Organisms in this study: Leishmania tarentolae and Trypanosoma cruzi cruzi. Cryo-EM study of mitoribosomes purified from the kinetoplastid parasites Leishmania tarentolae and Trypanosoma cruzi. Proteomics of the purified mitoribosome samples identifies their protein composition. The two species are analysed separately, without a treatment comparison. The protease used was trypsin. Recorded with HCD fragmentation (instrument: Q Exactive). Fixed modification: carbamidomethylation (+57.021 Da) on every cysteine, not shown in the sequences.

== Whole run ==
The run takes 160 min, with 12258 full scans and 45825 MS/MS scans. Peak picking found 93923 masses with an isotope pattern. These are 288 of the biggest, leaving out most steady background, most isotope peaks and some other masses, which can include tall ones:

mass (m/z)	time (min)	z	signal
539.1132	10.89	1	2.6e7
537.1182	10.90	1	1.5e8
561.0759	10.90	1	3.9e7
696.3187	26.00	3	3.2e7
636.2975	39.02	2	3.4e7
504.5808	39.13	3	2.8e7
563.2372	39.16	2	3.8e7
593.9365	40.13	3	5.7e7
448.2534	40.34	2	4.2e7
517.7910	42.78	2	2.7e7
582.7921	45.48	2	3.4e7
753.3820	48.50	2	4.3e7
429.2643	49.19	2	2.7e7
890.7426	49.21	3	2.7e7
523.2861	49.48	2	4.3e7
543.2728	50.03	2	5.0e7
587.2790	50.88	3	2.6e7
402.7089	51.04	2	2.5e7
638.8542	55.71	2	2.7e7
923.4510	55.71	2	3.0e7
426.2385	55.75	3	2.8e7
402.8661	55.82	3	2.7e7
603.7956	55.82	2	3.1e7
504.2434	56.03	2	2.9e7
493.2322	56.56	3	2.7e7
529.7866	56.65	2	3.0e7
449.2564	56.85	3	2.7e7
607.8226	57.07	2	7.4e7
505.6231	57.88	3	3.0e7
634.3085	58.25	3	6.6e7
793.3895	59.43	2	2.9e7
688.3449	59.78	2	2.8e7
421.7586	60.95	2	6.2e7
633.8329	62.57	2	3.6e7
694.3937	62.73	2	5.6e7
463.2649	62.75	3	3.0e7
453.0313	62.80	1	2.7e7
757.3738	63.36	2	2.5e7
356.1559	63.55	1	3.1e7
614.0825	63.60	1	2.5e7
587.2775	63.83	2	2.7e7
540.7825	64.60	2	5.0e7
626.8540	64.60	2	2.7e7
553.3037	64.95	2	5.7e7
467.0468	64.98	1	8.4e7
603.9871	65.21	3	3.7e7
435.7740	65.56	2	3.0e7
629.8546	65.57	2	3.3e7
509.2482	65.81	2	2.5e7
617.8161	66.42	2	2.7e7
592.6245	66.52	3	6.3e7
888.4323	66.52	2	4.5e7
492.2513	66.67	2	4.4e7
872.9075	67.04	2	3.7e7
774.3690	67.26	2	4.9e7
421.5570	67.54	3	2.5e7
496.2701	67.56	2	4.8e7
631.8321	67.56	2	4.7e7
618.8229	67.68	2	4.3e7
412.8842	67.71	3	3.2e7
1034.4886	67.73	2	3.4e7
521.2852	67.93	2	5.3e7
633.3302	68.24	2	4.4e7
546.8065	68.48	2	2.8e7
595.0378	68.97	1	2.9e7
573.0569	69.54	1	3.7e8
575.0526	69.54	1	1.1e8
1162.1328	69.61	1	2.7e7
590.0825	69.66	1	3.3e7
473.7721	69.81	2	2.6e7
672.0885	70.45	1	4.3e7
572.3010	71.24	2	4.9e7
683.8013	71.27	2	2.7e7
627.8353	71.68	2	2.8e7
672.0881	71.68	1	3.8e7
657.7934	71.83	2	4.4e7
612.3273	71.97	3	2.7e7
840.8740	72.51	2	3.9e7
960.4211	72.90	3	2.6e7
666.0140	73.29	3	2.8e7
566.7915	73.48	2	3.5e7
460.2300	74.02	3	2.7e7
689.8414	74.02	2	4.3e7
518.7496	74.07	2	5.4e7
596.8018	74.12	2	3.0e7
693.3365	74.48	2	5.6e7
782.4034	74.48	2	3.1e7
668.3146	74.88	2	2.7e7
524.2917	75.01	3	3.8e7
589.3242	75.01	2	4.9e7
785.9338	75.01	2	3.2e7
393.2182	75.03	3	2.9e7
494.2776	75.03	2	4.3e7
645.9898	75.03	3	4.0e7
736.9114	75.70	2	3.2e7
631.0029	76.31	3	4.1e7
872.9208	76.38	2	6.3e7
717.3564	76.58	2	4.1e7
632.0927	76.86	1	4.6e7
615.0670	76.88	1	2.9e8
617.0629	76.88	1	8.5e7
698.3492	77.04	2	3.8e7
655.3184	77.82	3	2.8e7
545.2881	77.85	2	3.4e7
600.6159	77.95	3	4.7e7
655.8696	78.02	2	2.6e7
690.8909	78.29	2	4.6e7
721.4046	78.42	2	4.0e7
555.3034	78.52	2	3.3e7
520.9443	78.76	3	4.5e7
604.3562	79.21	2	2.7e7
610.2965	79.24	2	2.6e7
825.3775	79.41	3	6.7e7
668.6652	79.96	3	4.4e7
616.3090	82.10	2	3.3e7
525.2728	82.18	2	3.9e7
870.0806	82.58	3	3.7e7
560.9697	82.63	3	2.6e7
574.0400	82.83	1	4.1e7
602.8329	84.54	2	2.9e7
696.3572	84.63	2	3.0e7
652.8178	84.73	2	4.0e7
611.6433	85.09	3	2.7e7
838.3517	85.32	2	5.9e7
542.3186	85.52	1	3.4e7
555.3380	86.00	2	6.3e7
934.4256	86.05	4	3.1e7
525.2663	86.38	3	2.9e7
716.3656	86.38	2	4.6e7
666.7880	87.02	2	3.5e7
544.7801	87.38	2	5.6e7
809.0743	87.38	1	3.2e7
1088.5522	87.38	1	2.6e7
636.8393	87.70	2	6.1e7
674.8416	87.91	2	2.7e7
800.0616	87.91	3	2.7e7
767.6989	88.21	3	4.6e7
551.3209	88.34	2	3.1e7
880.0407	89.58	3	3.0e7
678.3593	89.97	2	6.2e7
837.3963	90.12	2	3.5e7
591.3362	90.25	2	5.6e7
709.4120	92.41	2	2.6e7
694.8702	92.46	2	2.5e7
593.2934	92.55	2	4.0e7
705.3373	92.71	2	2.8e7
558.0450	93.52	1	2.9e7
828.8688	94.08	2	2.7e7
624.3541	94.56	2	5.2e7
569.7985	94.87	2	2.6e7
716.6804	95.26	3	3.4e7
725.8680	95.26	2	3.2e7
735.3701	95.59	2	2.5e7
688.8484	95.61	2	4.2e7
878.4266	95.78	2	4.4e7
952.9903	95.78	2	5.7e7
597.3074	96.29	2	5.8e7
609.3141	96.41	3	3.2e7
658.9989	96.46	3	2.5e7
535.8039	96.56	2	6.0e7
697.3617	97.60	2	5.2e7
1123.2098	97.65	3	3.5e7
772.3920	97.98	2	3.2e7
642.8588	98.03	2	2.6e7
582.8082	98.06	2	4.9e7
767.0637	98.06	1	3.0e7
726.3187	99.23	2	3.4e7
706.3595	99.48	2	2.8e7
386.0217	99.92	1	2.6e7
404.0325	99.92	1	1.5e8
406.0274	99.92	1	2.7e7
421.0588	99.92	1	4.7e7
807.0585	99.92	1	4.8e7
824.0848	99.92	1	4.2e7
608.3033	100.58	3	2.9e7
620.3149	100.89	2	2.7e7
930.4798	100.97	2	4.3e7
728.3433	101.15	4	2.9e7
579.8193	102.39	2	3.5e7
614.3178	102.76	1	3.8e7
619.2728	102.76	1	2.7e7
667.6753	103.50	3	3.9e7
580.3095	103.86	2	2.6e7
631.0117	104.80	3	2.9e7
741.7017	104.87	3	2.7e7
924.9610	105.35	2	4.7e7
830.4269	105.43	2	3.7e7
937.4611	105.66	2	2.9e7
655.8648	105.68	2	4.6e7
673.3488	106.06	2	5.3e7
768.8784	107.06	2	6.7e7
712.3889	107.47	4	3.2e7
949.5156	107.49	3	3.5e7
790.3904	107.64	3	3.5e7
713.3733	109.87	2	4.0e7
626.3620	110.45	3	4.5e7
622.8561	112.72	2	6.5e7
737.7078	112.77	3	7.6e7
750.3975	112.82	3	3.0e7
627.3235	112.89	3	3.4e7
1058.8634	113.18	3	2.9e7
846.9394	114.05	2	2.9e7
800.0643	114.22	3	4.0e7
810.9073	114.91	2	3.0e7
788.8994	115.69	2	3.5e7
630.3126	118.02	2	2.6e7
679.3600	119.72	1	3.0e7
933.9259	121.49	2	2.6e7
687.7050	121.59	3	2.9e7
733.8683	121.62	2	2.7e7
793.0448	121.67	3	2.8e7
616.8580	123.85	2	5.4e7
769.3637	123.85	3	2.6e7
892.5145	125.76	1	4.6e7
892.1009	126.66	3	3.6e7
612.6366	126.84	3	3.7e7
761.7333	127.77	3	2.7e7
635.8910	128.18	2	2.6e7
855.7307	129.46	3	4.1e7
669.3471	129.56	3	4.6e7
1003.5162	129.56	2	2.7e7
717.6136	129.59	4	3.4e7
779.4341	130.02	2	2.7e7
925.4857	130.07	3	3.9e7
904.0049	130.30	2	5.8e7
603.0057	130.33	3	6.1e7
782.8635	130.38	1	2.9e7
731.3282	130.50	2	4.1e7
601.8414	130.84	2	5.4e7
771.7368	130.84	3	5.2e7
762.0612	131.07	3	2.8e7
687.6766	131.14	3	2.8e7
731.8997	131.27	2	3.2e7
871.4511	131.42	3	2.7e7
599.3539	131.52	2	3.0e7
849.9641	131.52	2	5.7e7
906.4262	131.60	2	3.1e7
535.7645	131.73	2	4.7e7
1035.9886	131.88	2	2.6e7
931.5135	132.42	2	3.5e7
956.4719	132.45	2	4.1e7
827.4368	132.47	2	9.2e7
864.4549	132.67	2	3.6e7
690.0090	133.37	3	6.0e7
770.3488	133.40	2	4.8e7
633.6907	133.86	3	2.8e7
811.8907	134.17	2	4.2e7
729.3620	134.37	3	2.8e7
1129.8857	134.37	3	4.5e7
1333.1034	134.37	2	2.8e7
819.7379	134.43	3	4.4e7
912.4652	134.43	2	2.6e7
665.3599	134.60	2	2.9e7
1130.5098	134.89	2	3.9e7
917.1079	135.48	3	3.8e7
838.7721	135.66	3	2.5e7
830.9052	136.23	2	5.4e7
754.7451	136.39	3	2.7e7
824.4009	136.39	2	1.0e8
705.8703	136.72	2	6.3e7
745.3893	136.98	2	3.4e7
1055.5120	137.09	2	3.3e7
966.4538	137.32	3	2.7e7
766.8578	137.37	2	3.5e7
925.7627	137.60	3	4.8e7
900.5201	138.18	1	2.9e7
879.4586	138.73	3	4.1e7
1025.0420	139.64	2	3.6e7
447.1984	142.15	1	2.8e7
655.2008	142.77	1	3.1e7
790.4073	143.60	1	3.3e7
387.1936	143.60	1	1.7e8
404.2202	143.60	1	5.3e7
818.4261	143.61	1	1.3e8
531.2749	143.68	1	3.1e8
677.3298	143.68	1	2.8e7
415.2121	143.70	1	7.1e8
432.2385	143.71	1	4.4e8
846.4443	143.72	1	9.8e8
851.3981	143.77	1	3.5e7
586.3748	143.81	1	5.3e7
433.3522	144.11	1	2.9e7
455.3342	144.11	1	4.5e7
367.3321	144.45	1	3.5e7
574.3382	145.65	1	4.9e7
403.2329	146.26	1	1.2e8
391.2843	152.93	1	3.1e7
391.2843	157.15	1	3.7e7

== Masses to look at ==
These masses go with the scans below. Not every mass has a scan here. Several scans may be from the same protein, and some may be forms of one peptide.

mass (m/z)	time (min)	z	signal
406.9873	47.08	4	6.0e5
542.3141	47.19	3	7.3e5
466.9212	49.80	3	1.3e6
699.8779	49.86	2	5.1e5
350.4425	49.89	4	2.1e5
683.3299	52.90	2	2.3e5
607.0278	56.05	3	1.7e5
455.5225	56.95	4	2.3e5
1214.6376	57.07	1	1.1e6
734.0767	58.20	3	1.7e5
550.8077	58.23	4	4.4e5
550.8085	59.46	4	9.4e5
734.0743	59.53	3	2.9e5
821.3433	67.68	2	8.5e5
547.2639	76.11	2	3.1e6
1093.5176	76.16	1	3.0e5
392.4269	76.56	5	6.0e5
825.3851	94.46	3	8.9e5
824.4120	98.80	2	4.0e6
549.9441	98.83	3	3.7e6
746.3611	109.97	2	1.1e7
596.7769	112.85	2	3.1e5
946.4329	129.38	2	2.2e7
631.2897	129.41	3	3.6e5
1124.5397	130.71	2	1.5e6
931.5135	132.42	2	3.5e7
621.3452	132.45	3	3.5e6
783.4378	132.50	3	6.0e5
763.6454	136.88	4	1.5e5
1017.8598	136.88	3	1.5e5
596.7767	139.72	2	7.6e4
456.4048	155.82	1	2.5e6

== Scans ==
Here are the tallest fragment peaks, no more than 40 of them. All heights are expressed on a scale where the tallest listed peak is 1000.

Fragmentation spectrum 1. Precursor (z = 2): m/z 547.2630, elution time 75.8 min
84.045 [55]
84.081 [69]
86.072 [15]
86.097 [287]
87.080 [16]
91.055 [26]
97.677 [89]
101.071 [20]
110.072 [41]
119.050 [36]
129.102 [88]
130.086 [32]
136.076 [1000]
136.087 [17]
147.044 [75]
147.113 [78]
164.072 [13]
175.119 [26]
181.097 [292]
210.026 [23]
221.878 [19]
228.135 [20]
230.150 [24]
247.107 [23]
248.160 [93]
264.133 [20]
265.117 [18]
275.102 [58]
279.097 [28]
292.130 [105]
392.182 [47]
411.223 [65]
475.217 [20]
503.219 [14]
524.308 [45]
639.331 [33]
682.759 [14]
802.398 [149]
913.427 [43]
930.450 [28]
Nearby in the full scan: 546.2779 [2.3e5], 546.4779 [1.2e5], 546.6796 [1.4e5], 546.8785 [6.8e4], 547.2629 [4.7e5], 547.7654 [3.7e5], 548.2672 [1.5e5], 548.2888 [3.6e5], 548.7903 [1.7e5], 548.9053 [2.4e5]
Matched peaks: 84.045 (Imm-Q-NH3), 84.081 (Imm-K-NH3), 86.097 (Imm-L/I), 101.071 (Imm-Q), 129.102 (y1-H2O+), 130.086 (y1-NH3+), 136.076 (Imm-Y), 147.113 (y1+), 230.150 (y2-H2O+), 247.107 (int YT-H2O), 248.160 (y2+), 264.133 (a2+), 265.117 (int YT), 275.102 (b2-NH3+), 279.097 (int YD), 292.130 (b2+), 392.182 (int YDL), 411.223 (y3+), 524.308 (y4+), 639.331 (y5+), 802.398 (y6+), 913.427 (y7-NH3+), 930.450 (y7+)
Top hit: YQYDLYTK (confidence 0.99)
Source protein: Large ribosomal subunit protein uL29m (LtaPh_0402500, A0A640K7U3)

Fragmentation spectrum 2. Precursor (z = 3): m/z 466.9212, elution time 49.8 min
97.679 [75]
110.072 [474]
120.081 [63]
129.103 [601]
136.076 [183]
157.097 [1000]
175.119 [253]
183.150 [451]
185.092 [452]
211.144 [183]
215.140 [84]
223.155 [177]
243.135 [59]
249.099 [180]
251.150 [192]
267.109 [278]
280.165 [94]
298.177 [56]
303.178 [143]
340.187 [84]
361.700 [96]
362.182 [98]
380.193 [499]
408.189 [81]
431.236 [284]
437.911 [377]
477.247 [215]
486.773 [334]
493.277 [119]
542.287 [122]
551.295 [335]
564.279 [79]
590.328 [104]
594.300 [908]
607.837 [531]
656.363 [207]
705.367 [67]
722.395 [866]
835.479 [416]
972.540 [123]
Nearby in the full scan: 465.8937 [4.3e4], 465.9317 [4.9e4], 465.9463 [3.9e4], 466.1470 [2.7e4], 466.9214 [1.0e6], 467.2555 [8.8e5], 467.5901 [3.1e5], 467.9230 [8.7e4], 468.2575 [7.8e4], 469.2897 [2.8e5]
Matched peaks: 110.072 (Imm-H), 136.076 (Imm-Y), 157.097 (a2+), 175.119 (y1+), 183.150 (int PL-CO), 185.092 (b2+), 211.144 (int PL), 215.140 (int LE-CO), 223.155 (int HI-CO), 243.135 (int LE), 249.099 (int EH-H2O), 251.150 (int HI), 267.109 (int EH), 280.165 (b3-H2O+), 298.177 (b3+), 303.178 (y2+), 340.187 (int PLE), 361.700 (y5++), 362.182 (int LEH-H2O), 380.193 (int LEH), 431.236 (y3+), 437.911 (y10+++), 477.247 (int PLEH), 486.773 (y7++), 493.277 (int LEHI), 542.287 (y8-H2O++), 551.295 (y8++), 564.279 (b5+), 590.328 (int PLEHI), 594.300 (y4+), 607.837 (y9++), 656.363 (y10++), 705.367 (y5-NH3+), 722.395 (y5+), 835.479 (y6+), 972.540 (y7+)
Top hit: SPLEHIKYQQR (confidence 0.99)
Source protein: Large ribosomal subunit protein uL29m (LtaPh_0402500, A0A640K7U3)

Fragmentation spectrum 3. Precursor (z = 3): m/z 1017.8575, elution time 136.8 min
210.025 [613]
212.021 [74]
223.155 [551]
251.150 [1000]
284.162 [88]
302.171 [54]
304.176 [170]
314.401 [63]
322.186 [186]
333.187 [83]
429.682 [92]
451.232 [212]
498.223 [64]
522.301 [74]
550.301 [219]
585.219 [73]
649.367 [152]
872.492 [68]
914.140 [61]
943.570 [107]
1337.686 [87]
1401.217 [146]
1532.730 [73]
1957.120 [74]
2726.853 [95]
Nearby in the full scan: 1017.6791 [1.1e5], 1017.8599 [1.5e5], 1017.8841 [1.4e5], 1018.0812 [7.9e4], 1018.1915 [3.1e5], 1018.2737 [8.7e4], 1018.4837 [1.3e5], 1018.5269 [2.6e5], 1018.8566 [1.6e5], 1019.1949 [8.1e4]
Matched peaks: 223.155 (a2+), 251.150 (b2+), 304.176 (b3-H2O+), 322.186 (b3+), 333.187 (y3+), 451.232 (b4+), 522.301 (a5+), 550.301 (b5+), 649.367 (b6+), 943.570 (y8+), 1401.217 (y24++)
Top hit: HLAEVVQYNYSNVVDYVDREVLLTGR (confidence 0.90)
Source protein: Large ribosomal subunit protein uL29m (LtaPh_0402500, A0A640K7U3)

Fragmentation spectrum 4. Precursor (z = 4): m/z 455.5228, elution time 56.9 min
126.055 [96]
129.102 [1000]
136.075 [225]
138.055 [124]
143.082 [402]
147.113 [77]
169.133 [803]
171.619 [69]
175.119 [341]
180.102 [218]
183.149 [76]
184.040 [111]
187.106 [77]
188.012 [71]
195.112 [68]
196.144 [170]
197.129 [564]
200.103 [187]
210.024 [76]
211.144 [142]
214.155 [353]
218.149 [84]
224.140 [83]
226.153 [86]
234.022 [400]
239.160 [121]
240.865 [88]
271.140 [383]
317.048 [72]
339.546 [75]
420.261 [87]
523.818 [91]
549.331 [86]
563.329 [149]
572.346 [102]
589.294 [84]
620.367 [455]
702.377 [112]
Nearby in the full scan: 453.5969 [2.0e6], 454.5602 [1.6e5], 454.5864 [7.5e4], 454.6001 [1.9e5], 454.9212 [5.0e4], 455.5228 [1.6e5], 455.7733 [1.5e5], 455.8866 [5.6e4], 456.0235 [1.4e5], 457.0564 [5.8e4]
Matched peaks: 143.082 (b2+), 175.119 (y1+), 271.140 (b3+), 420.261 (int PPPK), 563.329 (y5+), 620.367 (y11++)
Top hit: AAQLPVPPPKTRPPPPR (confidence 0.90)
Source protein: Large ribosomal subunit protein uL29m (LtaPh_0402500, A0A640K7U3)

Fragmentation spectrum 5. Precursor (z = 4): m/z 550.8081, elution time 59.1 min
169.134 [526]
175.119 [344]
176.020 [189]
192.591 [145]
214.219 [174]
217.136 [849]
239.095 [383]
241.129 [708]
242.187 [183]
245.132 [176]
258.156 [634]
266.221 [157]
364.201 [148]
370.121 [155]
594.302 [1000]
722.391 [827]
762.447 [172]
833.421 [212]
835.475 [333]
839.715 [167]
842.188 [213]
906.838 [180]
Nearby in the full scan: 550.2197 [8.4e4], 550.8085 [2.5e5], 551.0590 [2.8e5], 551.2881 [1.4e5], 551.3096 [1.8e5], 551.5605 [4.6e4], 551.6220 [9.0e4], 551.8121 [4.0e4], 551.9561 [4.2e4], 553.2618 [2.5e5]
Relative to scan 2, the neutral mass is about 801.46 Da heavier. The peaks in common include scan 2's y1+, y4+, y5+ and y6+.
Matched peaks: 175.119 (y1+), 241.129 (b2-NH3+), 242.187 (int IK), 258.156 (b2+), 594.302 (y4+), 722.391 (y5+), 835.475 (y6+)
Top hit: TRPPPPRSPLEHIKYQQR (confidence 0.90)
Source protein: Large ribosomal subunit protein uL29m (LtaPh_0402500, A0A640K7U3)

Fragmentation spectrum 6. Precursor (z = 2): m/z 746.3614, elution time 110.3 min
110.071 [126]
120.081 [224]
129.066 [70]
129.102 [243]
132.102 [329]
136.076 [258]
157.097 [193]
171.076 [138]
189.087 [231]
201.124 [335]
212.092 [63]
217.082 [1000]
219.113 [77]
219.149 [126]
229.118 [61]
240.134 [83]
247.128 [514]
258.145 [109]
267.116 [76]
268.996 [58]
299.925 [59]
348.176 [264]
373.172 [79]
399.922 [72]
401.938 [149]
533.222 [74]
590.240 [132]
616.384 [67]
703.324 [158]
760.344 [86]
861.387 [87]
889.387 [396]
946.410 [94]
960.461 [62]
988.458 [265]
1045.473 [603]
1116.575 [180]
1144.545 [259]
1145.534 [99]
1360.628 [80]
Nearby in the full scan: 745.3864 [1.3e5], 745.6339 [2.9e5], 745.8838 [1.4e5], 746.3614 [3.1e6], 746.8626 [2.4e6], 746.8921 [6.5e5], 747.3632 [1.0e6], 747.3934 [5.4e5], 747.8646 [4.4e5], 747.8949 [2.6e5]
Matched peaks: 110.071 (Imm-H), 129.102 (int VG-CO), 132.102 (y1+), 136.076 (Imm-Y), 157.097 (int VG), 189.087 (int TD-CO), 201.124 (int VT), 217.082 (int TD), 229.118 (y2-H2O+), 240.134 (int GVT-H2O), 247.128 (y2+), 258.145 (int GVT), 267.116 (a2+), 348.176 (y3+), 373.172 (int GVTD), 533.222 (b4+), 590.240 (b5+), 703.324 (b6+), 760.344 (b7+), 861.387 (a8+), 889.387 (b8+), 960.461 (a9+), 988.458 (b9+), 1045.473 (b10+), 1144.545 (b11+), 1360.628 (b13+)
Top hit: YMTHGLGEVGVTDI (confidence 0.99)
Source protein: Large ribosomal subunit protein uL29m (LtaPh_0402500, A0A640K7U3)

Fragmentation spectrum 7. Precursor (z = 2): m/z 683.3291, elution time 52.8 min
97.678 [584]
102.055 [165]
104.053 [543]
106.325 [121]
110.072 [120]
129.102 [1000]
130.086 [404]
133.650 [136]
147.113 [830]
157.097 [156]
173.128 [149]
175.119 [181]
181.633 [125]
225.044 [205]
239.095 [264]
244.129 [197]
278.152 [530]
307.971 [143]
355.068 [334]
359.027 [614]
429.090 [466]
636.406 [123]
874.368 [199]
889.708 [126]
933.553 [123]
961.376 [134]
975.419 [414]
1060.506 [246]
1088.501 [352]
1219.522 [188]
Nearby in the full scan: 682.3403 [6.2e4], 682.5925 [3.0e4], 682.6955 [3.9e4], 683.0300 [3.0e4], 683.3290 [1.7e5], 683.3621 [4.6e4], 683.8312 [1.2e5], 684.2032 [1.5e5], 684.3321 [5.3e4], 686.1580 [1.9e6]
Matched peaks: 102.055 (Imm-E), 104.053 (Imm-M), 129.102 (y1-H2O+), 130.086 (y1-NH3+), 147.113 (y1+), 278.152 (y2+), 874.368 (b7+), 975.419 (b8+), 1060.506 (a9+), 1088.501 (b9+)
Top hit: REMAQEETLMK (confidence 0.90)
Source protein: Large ribosomal subunit protein uL29m (LtaPh_0402500, A0A640K7U3)

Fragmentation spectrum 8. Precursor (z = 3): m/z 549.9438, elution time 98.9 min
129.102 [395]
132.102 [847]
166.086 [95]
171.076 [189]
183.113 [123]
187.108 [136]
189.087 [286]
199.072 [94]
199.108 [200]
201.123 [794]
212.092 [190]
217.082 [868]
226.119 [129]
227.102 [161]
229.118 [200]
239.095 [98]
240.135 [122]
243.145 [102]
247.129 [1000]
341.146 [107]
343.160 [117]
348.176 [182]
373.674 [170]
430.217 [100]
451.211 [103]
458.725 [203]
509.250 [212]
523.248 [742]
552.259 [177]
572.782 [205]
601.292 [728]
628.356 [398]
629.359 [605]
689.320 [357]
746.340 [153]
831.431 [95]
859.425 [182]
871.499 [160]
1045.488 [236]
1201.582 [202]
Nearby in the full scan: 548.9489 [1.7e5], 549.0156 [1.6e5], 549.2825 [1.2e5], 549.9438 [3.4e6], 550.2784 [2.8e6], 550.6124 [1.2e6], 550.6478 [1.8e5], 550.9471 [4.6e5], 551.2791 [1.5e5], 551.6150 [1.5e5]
Against scan 6, this peptide measures about 156.10 Da heavier. Recurring here: scan 6's y1+, y2+ and y3+. Shifted by that mass: that scan's b4+ to 689.320 (b5+ here), b5+ to 746.340 (b6+ here), b6+ to 859.425 (b7+ here), b8+ to 1045.488 (b9+ here), b10+ to 1201.582 (b11+ here).
Matched peaks: 132.102 (y1+), 183.113 (int VT-H2O), 189.087 (int TD-CO), 199.072 (int TD-H2O), 201.123 (int VT), 217.082 (int TD), 229.118 (y2-H2O+), 247.129 (y2+), 343.160 (int GEVG), 348.176 (y3+), 373.674 (b6++), 430.217 (b7++), 451.211 (b3+), 458.725 (b8++), 523.248 (b9++), 552.259 (b4+), 572.782 (b10++), 601.292 (b11++), 689.320 (b5+), 746.340 (b6+), 831.431 (a7+), 859.425 (b7+), 1045.488 (b9+), 1201.582 (b11+)
Top hit: RYMTHGLGEVGVTDI (confidence 0.99)
Source protein: Large ribosomal subunit protein uL29m (LtaPh_0402500, A0A640K7U3)

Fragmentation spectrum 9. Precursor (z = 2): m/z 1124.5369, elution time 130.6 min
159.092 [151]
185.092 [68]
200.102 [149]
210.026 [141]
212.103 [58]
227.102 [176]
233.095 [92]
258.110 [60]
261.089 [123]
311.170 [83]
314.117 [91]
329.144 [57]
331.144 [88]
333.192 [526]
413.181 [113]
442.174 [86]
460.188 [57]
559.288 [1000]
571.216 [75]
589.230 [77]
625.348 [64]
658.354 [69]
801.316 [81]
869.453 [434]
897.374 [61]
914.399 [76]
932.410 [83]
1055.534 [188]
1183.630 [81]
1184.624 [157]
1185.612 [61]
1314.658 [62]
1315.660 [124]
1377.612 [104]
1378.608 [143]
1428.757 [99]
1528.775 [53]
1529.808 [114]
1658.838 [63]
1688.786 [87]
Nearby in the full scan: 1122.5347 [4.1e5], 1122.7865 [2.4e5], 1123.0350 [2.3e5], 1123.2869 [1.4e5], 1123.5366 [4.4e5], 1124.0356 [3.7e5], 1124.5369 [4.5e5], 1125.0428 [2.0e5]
Matched peaks: 159.092 (Imm-W), 200.102 (int AQ), 212.103 (int PN), 227.102 (int PE), 233.095 (a2+), 258.110 (int QE), 261.089 (b2+), 311.170 (int PNV), 314.117 (b3-H2O+), 329.144 (int AQE), 331.144 (int MAQ), 333.192 (y2+), 413.181 (int PEW), 442.174 (b4-H2O+), 460.188 (b4+), 559.288 (y4+), 571.216 (b5-H2O+), 589.230 (b5+), 658.354 (y5+), 801.316 (b7-H2O+), 869.453 (y7+), 914.399 (b8-H2O+), 932.410 (b8+), 1055.534 (y8+), 1183.630 (y9+), 1184.624 (y9+ isotope), 1314.658 (y10+), 1315.660 (y10+ isotope), 1377.612 (b11+), 1378.608 (b11+ isotope), 1528.775 (y12+)
Top hit: EMAQEETLMKWPNVPEWK selected as M+2 (confidence 0.99)
Source protein: Large ribosomal subunit protein uL29m (LtaPh_0402500, A0A640K7U3)

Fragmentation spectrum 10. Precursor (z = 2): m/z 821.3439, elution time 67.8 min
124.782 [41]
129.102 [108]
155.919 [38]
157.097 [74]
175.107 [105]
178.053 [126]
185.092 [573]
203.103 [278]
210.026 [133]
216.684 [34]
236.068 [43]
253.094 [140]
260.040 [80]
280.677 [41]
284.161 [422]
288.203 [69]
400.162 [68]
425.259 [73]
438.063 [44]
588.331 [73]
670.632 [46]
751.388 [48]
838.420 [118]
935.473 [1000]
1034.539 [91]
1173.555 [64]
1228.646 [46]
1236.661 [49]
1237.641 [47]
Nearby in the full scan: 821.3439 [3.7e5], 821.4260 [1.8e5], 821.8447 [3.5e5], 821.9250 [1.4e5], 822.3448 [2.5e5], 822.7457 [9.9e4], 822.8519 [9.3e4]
Matched peaks: none made
Top hit: not identified

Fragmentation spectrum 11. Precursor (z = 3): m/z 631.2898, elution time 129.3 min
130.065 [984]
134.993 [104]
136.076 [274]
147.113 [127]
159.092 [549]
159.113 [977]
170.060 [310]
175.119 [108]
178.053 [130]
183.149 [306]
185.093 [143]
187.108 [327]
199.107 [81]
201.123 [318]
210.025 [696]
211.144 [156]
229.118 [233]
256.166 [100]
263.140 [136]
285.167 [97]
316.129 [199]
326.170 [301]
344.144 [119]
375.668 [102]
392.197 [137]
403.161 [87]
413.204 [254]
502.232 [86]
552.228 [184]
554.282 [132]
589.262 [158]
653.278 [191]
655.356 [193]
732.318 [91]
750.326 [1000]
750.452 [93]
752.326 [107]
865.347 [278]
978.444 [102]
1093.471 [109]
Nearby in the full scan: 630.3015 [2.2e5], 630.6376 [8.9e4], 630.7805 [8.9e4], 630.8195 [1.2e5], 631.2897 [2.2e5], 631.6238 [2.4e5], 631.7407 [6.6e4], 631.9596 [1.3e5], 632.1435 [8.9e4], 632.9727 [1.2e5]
Matched peaks: 147.113 (y1+), 159.092 (Imm-W), 159.113 (a2+), 183.149 (int PI-CO), 185.093 (int SP), 187.108 (b2+), 199.107 (int PT), 201.123 (int ID-CO), 211.144 (int PI), 229.118 (int ID), 316.129 (int WE), 326.170 (int PID), 344.144 (int DID), 375.668 (y7++), 392.197 (y4+), 403.161 (int WES), 413.204 (int SPID), 502.232 (b4+), 552.228 (y5+), 554.282 (int PIDID), 589.262 (b5+), 653.278 (y6+), 732.318 (y7-H2O+), 750.326 (y7+), 865.347 (y8+), 978.444 (y9+), 1093.471 (y10+)
Top hit: SVWESPIDIDPTCGGMK (confidence 0.99)
Source protein: Large ribosomal subunit protein uL29m (LtaPh_0402500, A0A640K7U3)

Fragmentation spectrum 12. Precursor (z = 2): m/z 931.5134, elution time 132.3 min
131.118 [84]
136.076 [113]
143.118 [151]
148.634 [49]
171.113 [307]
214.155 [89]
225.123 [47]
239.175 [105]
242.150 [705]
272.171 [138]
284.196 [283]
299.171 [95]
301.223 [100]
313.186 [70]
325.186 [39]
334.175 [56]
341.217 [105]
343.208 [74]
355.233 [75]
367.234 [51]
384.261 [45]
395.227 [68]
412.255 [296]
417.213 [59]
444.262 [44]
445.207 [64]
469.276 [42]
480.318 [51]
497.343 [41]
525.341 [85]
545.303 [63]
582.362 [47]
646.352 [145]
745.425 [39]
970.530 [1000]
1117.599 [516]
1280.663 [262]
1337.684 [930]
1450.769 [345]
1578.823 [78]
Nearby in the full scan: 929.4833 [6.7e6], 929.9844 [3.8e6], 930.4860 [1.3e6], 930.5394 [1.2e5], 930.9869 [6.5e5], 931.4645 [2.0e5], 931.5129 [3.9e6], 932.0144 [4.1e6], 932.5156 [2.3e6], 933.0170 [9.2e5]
Matched peaks: 136.076 (Imm-Y), 143.118 (a2+), 171.113 (b2+), 214.155 (int IQ-CO), 242.150 (int IQ), 272.171 (y2+), 284.196 (b3+), 299.171 (int QLG), 325.186 (int PNI), 334.175 (int LGY), 341.217 (int VIQ), 343.208 (y3+), 355.233 (int IQL), 384.261 (a4+), 395.227 (b4-NH3+), 412.255 (b4+), 497.343 (a5+), 525.341 (b5+), 545.303 (y5+), 582.362 (b6+), 646.352 (y6+), 745.425 (b7+), 970.530 (y9+), 1117.599 (y10+), 1280.663 (y11+), 1337.684 (y12+), 1450.769 (y13+), 1578.823 (y14+)
Top hit: AVIQLGYFPNITTTAPR (confidence 0.99)
Source protein: Large ribosomal subunit protein uL29m (LtaPh_0402500, A0A640K7U3)

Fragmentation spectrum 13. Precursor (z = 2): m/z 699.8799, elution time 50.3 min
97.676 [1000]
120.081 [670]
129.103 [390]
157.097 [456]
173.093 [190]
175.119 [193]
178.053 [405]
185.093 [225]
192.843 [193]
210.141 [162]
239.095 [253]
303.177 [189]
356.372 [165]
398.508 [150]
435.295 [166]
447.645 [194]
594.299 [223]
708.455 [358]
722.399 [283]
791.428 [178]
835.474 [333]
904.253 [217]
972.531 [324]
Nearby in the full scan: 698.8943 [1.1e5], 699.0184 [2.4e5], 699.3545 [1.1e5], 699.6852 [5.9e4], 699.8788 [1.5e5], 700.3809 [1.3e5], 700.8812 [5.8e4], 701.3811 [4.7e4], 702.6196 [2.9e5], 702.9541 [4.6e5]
Same neutral mass as scan 2, at another charge. The peaks in common include that scan's b2+, y1+, y2+, y4+, y5+, y6+ and y7+.
Matched peaks: 157.097 (a2+), 175.119 (y1+), 185.093 (b2+), 303.177 (y2+), 594.299 (y4+), 722.399 (y5+), 835.474 (y6+), 972.531 (y7+)
Top hit: SPLEHIKYQQR (confidence 0.99)
Source protein: Large ribosomal subunit protein uL29m (LtaPh_0402500, A0A640K7U3)

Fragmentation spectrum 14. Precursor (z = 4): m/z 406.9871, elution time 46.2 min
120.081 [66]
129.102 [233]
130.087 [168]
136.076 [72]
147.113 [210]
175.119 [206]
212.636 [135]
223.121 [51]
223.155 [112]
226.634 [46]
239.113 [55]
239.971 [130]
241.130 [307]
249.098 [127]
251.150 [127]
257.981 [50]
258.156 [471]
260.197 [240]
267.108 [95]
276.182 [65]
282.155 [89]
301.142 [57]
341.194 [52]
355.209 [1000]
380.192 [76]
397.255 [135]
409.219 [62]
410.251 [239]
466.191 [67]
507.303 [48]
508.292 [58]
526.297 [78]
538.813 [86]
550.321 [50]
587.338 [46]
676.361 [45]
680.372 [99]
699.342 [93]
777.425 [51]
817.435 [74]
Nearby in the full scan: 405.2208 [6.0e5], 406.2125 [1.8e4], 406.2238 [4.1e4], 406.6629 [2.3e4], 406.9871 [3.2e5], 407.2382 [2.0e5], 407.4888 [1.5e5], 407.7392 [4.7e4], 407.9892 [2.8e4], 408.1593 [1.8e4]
Against scan 5, the neutral mass is about 575.28 Da lighter. The peaks in common include that scan's b2+. Shifted by that mass: scan 5's y5+ to 147.113 (y1+ here), y6+ to 260.197 (y2+ here).
Matched peaks: 129.102 (y1-H2O+), 130.087 (y1-NH3+), 147.113 (y1+), 223.155 (int HI-CO), 226.634 (b4++), 239.113 (int EH-CO), 241.130 (b2-NH3+), 249.098 (int EH-H2O), 251.150 (int HI), 258.156 (b2+), 260.197 (y2+), 267.108 (int EH), 341.194 (int PRS), 355.209 (b3+), 380.192 (int LEH), 397.255 (y3+), 508.292 (y4-H2O+), 526.297 (y4+), 538.813 (y9++), 550.321 (b10++), 587.338 (y10++), 680.372 (int PRSPLE)
Top hit: TRPPPPRSPLEHIK (confidence 0.99)
Source protein: Large ribosomal subunit protein uL29m (LtaPh_0402500, A0A640K7U3)

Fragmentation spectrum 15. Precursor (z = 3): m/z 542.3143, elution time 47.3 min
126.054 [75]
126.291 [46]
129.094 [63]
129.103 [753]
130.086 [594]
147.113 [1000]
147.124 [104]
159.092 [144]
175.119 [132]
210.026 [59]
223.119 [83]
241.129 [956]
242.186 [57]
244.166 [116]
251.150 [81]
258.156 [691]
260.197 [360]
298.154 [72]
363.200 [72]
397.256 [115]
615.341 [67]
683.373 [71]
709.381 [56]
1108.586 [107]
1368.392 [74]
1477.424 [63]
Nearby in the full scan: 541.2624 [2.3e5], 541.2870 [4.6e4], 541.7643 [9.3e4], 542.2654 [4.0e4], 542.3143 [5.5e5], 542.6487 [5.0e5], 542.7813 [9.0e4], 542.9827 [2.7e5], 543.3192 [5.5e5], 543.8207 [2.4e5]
Same neutral mass as scan 14, in a different charge state. The peaks in common include that scan's b2+, y1+, y2+ and y3+.
Matched peaks: 129.103 (y1-H2O+), 130.086 (y1-NH3+), 147.113 (y1+), 241.129 (b2-NH3+), 242.186 (y2-H2O+), 251.150 (int HI), 258.156 (b2+), 260.197 (y2+), 397.256 (y3+), 683.373 (b12++)
Top hit: TRPPPPRSPLEHIK (confidence 0.90)
Source protein: Large ribosomal subunit protein uL29m (LtaPh_0402500, A0A640K7U3)

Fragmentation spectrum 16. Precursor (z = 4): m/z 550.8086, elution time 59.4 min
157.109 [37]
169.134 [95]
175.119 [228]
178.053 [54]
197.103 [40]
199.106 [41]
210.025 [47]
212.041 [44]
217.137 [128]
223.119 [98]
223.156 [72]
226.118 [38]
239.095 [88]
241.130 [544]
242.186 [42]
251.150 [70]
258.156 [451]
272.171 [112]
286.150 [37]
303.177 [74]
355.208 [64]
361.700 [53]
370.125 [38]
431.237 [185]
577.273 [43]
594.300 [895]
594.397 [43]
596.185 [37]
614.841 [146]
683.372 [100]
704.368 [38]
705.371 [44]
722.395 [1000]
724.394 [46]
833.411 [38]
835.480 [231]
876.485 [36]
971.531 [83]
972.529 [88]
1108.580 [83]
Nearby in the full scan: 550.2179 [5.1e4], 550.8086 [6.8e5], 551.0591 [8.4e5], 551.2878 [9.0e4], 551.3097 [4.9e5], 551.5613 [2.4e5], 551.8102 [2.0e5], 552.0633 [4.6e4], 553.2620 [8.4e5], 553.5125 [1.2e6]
The same precursor as scan 5 and at about the same time. The peaks in common include that scan's b2+, y1+, y4+, y5+ and y6+.
Matched peaks: 157.109 (y1-H2O+), 175.119 (y1+), 223.156 (int HI-CO), 241.130 (b2-NH3+), 242.186 (int IK), 251.150 (int HI), 258.156 (b2+), 286.150 (y2-NH3+), 303.177 (y2+), 355.208 (b3+), 361.700 (y5++), 431.237 (y3+), 577.273 (y4-NH3+), 594.300 (y4+), 614.841 (b11++), 683.372 (b12++), 705.371 (y5-NH3+), 722.395 (y5+), 835.480 (y6+), 876.485 (b15-H2O++), 972.529 (y7+)
Top hit: TRPPPPRSPLEHIKYQQR (confidence 0.99)
Source protein: Large ribosomal subunit protein uL29m (LtaPh_0402500, A0A640K7U3)

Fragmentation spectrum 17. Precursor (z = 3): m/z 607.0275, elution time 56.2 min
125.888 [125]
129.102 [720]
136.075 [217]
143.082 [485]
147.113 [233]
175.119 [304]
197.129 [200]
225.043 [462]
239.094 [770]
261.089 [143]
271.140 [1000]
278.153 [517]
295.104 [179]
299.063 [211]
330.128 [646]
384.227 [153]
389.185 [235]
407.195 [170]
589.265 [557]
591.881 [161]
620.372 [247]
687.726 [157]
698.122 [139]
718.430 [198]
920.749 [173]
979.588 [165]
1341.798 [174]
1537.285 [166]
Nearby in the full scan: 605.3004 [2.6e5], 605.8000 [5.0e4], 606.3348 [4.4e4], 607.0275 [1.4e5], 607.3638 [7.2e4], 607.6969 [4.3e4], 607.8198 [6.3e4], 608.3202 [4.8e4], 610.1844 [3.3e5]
Same neutral mass as scan 4, at another charge. Recurring here: scan 4's b2+, b3+, y1+ and y11++.
Matched peaks: 143.082 (b2+), 175.119 (y1+), 271.140 (b3+), 384.227 (b4+), 620.372 (y11++), 718.430 (y13++)
Top hit: AAQLPVPPPKTRPPPPR (confidence 0.90)
Source protein: Large ribosomal subunit protein uL29m (LtaPh_0402500, A0A640K7U3)

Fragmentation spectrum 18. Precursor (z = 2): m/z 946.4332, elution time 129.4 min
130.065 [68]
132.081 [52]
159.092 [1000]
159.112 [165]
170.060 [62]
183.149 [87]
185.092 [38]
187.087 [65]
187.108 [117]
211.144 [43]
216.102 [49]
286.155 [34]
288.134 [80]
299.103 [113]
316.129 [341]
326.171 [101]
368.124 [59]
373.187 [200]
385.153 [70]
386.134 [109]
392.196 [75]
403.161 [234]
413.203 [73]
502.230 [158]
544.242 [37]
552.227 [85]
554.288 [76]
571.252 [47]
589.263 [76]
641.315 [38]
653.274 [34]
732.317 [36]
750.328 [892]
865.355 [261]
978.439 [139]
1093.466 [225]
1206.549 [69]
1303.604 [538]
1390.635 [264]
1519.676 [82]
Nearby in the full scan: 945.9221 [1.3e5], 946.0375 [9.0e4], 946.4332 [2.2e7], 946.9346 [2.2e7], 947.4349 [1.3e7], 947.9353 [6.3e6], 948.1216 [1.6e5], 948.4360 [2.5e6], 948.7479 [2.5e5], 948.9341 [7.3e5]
The same neutral mass as scan 11, in a different charge state and at about the same time. Shared peaks include that scan's b5+, y4+, y5+, y6+, y7+, y8+, y9+ and y10+.
Matched peaks: 159.092 (Imm-W), 159.112 (a2+), 183.149 (int PI-CO), 185.092 (int SP), 187.108 (b2+), 211.144 (int PI), 286.155 (int VW), 288.134 (int WE-CO), 316.129 (int WE), 326.171 (int PID), 373.187 (b3+), 385.153 (int WES-H2O), 392.196 (y4+), 403.161 (int WES), 413.203 (int SPID), 502.230 (b4+), 552.227 (y5+), 571.252 (b5-H2O+), 589.263 (b5+), 653.274 (y6+), 732.317 (y7-H2O+), 750.328 (y7+), 865.355 (y8+), 978.439 (y9+), 1093.466 (y10+), 1206.549 (y11+), 1303.604 (y12+), 1390.635 (y13+), 1519.676 (y14+)
Top hit: SVWESPIDIDPTCGGMK (confidence 0.99)
Source protein: Large ribosomal subunit protein uL29m (LtaPh_0402500, A0A640K7U3)

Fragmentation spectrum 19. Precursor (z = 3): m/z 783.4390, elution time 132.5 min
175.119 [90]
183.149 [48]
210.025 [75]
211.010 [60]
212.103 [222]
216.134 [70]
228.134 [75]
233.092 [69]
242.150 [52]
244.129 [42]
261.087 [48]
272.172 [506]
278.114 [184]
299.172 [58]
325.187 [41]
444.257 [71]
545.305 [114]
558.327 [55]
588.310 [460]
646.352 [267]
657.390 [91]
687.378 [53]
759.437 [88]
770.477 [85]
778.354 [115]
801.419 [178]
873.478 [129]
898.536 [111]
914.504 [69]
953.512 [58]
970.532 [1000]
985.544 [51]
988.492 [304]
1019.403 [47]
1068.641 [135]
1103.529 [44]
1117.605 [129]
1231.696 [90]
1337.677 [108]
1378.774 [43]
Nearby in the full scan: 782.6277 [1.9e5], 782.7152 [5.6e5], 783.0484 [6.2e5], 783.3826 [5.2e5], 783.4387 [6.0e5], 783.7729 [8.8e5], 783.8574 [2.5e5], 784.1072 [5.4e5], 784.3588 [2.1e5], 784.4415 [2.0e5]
Relative to scan 12, the neutral mass is about 486.28 Da heavier. Shared peaks include that scan's y2+, y5+, y6+, y9+, y10+ and y12+. Shifted by that mass: that scan's b2+ to 657.390 (b7+ here), b3+ to 770.477 (b8+ here), b4+ to 898.536 (b9+ here), b6+ to 1068.641 (b11+ here), b7+ to 1231.696 (b12+ here).
Matched peaks: 175.119 (y1+), 212.103 (int PN), 216.134 (int SK), 228.134 (int NI), 242.150 (int IQ), 272.172 (y2+), 299.172 (int QLG), 325.187 (int PNI), 444.257 (y4+), 545.305 (y5+), 558.327 (b6+), 646.352 (y6+), 657.390 (b7+), 759.437 (y7+), 770.477 (b8+), 873.478 (y8+), 898.536 (b9+), 953.512 (y9-NH3+), 970.532 (y9+), 1068.641 (b11+), 1117.605 (y10+), 1231.696 (b12+), 1337.677 (y12+), 1378.774 (b13+)
Top hit: SALSKAVIQLGYFPNITTTAPR (confidence 0.99)
Source protein: Large ribosomal subunit protein uL29m (LtaPh_0402500, A0A640K7U3)

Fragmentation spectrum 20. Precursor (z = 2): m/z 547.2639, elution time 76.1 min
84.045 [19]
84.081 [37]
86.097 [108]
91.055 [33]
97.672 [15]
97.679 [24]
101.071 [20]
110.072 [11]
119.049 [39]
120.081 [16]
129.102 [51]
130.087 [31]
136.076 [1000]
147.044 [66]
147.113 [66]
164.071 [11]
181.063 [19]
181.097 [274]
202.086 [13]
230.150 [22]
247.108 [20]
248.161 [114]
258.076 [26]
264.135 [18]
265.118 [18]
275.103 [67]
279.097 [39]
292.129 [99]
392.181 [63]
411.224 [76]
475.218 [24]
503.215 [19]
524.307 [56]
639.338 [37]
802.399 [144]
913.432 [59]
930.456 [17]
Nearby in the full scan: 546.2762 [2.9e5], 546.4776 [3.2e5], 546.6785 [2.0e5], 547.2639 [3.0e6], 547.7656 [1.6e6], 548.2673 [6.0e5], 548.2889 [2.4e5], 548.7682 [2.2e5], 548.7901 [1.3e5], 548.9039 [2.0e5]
Same precursor as scan 1 and at about the same time. The peaks in common include that scan's b2+, y1+, y2+, y3+, y4+, y5+, y6+ and y7+.
Matched peaks: 84.045 (Imm-Q-NH3), 84.081 (Imm-K-NH3), 86.097 (Imm-L/I), 101.071 (Imm-Q), 129.102 (y1-H2O+), 130.087 (y1-NH3+), 136.076 (Imm-Y), 147.113 (y1+), 230.150 (y2-H2O+), 247.108 (int YT-H2O), 248.161 (y2+), 264.135 (a2+), 265.118 (int YT), 275.103 (b2-NH3+), 279.097 (int YD), 292.129 (b2+), 392.181 (int YDL), 411.224 (y3+), 524.307 (y4+), 639.338 (y5+), 802.399 (y6+), 913.432 (y7-NH3+), 930.456 (y7+)
Top hit: YQYDLYTK (confidence 0.99)
Source protein: Large ribosomal subunit protein uL29m (LtaPh_0402500, A0A640K7U3)

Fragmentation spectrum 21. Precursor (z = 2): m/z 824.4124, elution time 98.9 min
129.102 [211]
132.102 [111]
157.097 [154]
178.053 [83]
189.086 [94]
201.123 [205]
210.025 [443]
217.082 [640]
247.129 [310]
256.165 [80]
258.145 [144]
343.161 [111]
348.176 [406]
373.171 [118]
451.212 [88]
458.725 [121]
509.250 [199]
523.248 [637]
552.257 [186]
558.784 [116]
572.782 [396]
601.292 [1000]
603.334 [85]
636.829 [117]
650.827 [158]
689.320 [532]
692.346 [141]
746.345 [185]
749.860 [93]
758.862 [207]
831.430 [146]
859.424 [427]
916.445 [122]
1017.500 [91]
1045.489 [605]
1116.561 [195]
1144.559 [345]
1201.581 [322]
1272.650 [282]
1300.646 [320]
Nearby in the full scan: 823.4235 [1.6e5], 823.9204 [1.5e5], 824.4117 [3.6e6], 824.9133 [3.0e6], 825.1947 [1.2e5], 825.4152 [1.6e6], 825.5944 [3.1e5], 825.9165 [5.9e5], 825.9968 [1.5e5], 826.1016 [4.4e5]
The same neutral mass as scan 8, at another charge and at about the same time. Recurring here: scan 8's b9+, b9++, b10++, b11+, b11++, y1+, y2+ and y3+.
Matched peaks: 129.102 (int VG-CO), 132.102 (y1+), 157.097 (int VG), 189.086 (int TD-CO), 201.123 (int VT), 217.082 (int TD), 247.129 (y2+), 256.165 (int VGV), 258.145 (int GVT), 343.161 (int GEVG), 348.176 (y3+), 373.171 (int GVTD), 451.212 (b3+), 458.725 (b8++), 523.248 (b9++), 552.257 (b4+), 572.782 (b10++), 601.292 (b11++), 603.334 (y6+), 650.827 (b12++), 689.320 (b5+), 692.346 (b13-H2O++), 746.345 (b6+), 749.860 (b14-H2O++), 758.862 (b14++), 831.430 (a7+), 859.424 (b7+), 916.445 (b8+), 1045.489 (b9+), 1116.561 (a10+), 1144.559 (b10+), 1201.581 (b11+), 1272.650 (a12+), 1300.646 (b12+)
Top hit: RYMTHGLGEVGVTDI (confidence 0.99)
Source protein: Large ribosomal subunit protein uL29m (LtaPh_0402500, A0A640K7U3)

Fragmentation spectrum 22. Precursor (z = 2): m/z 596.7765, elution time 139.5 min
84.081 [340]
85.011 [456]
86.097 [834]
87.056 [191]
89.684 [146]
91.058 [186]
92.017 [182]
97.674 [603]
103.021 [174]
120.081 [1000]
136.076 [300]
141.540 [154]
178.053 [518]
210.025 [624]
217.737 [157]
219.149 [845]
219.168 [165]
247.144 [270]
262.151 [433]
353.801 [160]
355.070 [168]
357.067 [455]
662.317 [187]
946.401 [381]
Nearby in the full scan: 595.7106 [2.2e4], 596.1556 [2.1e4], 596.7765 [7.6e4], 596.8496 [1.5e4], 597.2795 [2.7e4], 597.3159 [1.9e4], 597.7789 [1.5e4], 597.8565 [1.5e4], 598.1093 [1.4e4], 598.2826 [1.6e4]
Matched peaks: none made
Top hit: not identified

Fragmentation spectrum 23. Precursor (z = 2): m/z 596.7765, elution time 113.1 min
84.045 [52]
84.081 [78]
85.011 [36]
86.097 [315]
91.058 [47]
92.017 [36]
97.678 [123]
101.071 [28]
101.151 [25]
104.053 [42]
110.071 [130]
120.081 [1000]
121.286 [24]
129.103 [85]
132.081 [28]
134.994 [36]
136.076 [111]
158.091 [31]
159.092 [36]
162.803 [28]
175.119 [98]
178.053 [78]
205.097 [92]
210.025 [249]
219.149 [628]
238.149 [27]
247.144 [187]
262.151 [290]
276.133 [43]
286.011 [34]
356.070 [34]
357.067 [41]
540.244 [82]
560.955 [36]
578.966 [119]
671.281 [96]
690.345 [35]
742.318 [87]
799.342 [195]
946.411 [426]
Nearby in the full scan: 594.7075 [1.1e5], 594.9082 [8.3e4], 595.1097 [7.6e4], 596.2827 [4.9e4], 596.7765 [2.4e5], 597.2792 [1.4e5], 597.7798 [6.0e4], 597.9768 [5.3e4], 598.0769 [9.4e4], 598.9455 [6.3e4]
Matched peaks: none made
Top hit: no reliable match

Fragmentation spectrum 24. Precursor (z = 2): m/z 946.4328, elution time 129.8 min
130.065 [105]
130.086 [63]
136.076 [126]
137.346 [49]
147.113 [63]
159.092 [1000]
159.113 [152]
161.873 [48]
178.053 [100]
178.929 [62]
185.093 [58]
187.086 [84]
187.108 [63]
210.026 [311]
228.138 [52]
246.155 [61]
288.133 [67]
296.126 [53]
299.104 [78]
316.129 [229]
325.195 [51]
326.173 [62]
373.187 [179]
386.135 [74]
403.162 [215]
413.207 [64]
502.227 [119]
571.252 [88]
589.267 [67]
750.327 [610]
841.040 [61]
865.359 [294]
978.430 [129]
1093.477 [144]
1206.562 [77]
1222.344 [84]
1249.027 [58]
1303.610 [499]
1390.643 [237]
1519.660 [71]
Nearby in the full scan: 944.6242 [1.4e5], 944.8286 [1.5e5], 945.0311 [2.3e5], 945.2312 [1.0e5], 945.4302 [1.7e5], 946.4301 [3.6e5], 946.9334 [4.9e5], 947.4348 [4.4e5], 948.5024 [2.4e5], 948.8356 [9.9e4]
The same precursor as scan 18 and at about the same time. Recurring here: that scan's y7+, y8+, y9+, y10+, y11+, y12+, y13+ and y14+.
Matched peaks: 130.086 (y1-NH3+), 147.113 (y1+), 159.092 (Imm-W), 159.113 (a2+), 185.093 (int SP), 187.108 (b2+), 288.133 (int WE-CO), 316.129 (int WE), 326.173 (int PID), 373.187 (b3+), 403.162 (int WES), 413.207 (int SPID), 502.227 (b4+), 571.252 (b5-H2O+), 589.267 (b5+), 750.327 (y7+), 865.359 (y8+), 978.430 (y9+), 1093.477 (y10+), 1206.562 (y11+), 1303.610 (y12+), 1390.643 (y13+), 1519.660 (y14+)
Top hit: SVWESPIDIDPTCGGMK (confidence 0.99)
Source protein: Large ribosomal subunit protein uL29m (LtaPh_0402500, A0A640K7U3)

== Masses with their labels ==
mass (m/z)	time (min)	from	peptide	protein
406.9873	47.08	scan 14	TRPPPPRSPLEHIK	Large ribosomal subunit protein uL29m (A0A640K7U3)
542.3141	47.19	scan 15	TRPPPPRSPLEHIK	Large ribosomal subunit protein uL29m (A0A640K7U3)
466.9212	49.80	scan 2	SPLEHIKYQQR	Large ribosomal subunit protein uL29m (A0A640K7U3)
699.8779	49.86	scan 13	SPLEHIKYQQR	Large ribosomal subunit protein uL29m (A0A640K7U3)
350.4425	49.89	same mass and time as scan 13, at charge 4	SPLEHIKYQQR	Large ribosomal subunit protein uL29m (A0A640K7U3)
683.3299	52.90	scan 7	REMAQEETLMK	Large ribosomal subunit protein uL29m (A0A640K7U3)
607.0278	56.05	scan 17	AAQLPVPPPKTRPPPPR	Large ribosomal subunit protein uL29m (A0A640K7U3)
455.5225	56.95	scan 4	AAQLPVPPPKTRPPPPR	Large ribosomal subunit protein uL29m (A0A640K7U3)
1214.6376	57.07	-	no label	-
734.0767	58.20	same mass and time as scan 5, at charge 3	TRPPPPRSPLEHIKYQQR	Large ribosomal subunit protein uL29m (A0A640K7U3)
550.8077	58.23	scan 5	TRPPPPRSPLEHIKYQQR	Large ribosomal subunit protein uL29m (A0A640K7U3)
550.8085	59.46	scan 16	TRPPPPRSPLEHIKYQQR	Large ribosomal subunit protein uL29m (A0A640K7U3)
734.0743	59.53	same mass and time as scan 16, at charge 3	TRPPPPRSPLEHIKYQQR	Large ribosomal subunit protein uL29m (A0A640K7U3)
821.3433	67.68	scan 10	no label	-
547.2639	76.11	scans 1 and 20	YQYDLYTK	Large ribosomal subunit protein uL29m (A0A640K7U3)
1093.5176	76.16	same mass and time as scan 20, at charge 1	YQYDLYTK	Large ribosomal subunit protein uL29m (A0A640K7U3)
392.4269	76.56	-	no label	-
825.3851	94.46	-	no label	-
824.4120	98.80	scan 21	RYMTHGLGEVGVTDI	Large ribosomal subunit protein uL29m (A0A640K7U3)
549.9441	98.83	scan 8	RYMTHGLGEVGVTDI	Large ribosomal subunit protein uL29m (A0A640K7U3)
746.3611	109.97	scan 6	YMTHGLGEVGVTDI	Large ribosomal subunit protein uL29m (A0A640K7U3)
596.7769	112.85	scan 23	no label	-
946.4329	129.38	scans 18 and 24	SVWESPIDIDPTCGGMK	Large ribosomal subunit protein uL29m (A0A640K7U3)
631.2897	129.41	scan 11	SVWESPIDIDPTCGGMK	Large ribosomal subunit protein uL29m (A0A640K7U3)
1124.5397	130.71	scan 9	EMAQEETLMKWPNVPEWK selected as M+2	Large ribosomal subunit protein uL29m (A0A640K7U3)
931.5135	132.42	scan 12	AVIQLGYFPNITTTAPR	Large ribosomal subunit protein uL29m (A0A640K7U3)
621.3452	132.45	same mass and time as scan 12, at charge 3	AVIQLGYFPNITTTAPR	Large ribosomal subunit protein uL29m (A0A640K7U3)
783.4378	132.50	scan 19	SALSKAVIQLGYFPNITTTAPR	Large ribosomal subunit protein uL29m (A0A640K7U3)
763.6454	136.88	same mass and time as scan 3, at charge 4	HLAEVVQYNYSNVVDYVDREVLLTGR	Large ribosomal subunit protein uL29m (A0A640K7U3)
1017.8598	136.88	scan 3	HLAEVVQYNYSNVVDYVDREVLLTGR	Large ribosomal subunit protein uL29m (A0A640K7U3)
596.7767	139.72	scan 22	no label	-
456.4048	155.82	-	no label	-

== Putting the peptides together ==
- Scans 1, 2, 3, 4, 5, 6, 7, 8, 9, 11, 12, 13, 14, 15, 16, 17, 18, 19, 20, 21 and 24: 13 peptides of Large ribosomal subunit protein uL29m (LtaPh_0402500, A0A640K7U3). These scans cover residues 261-310, 385-411, 413-455 and 466-480 of its 480 residues.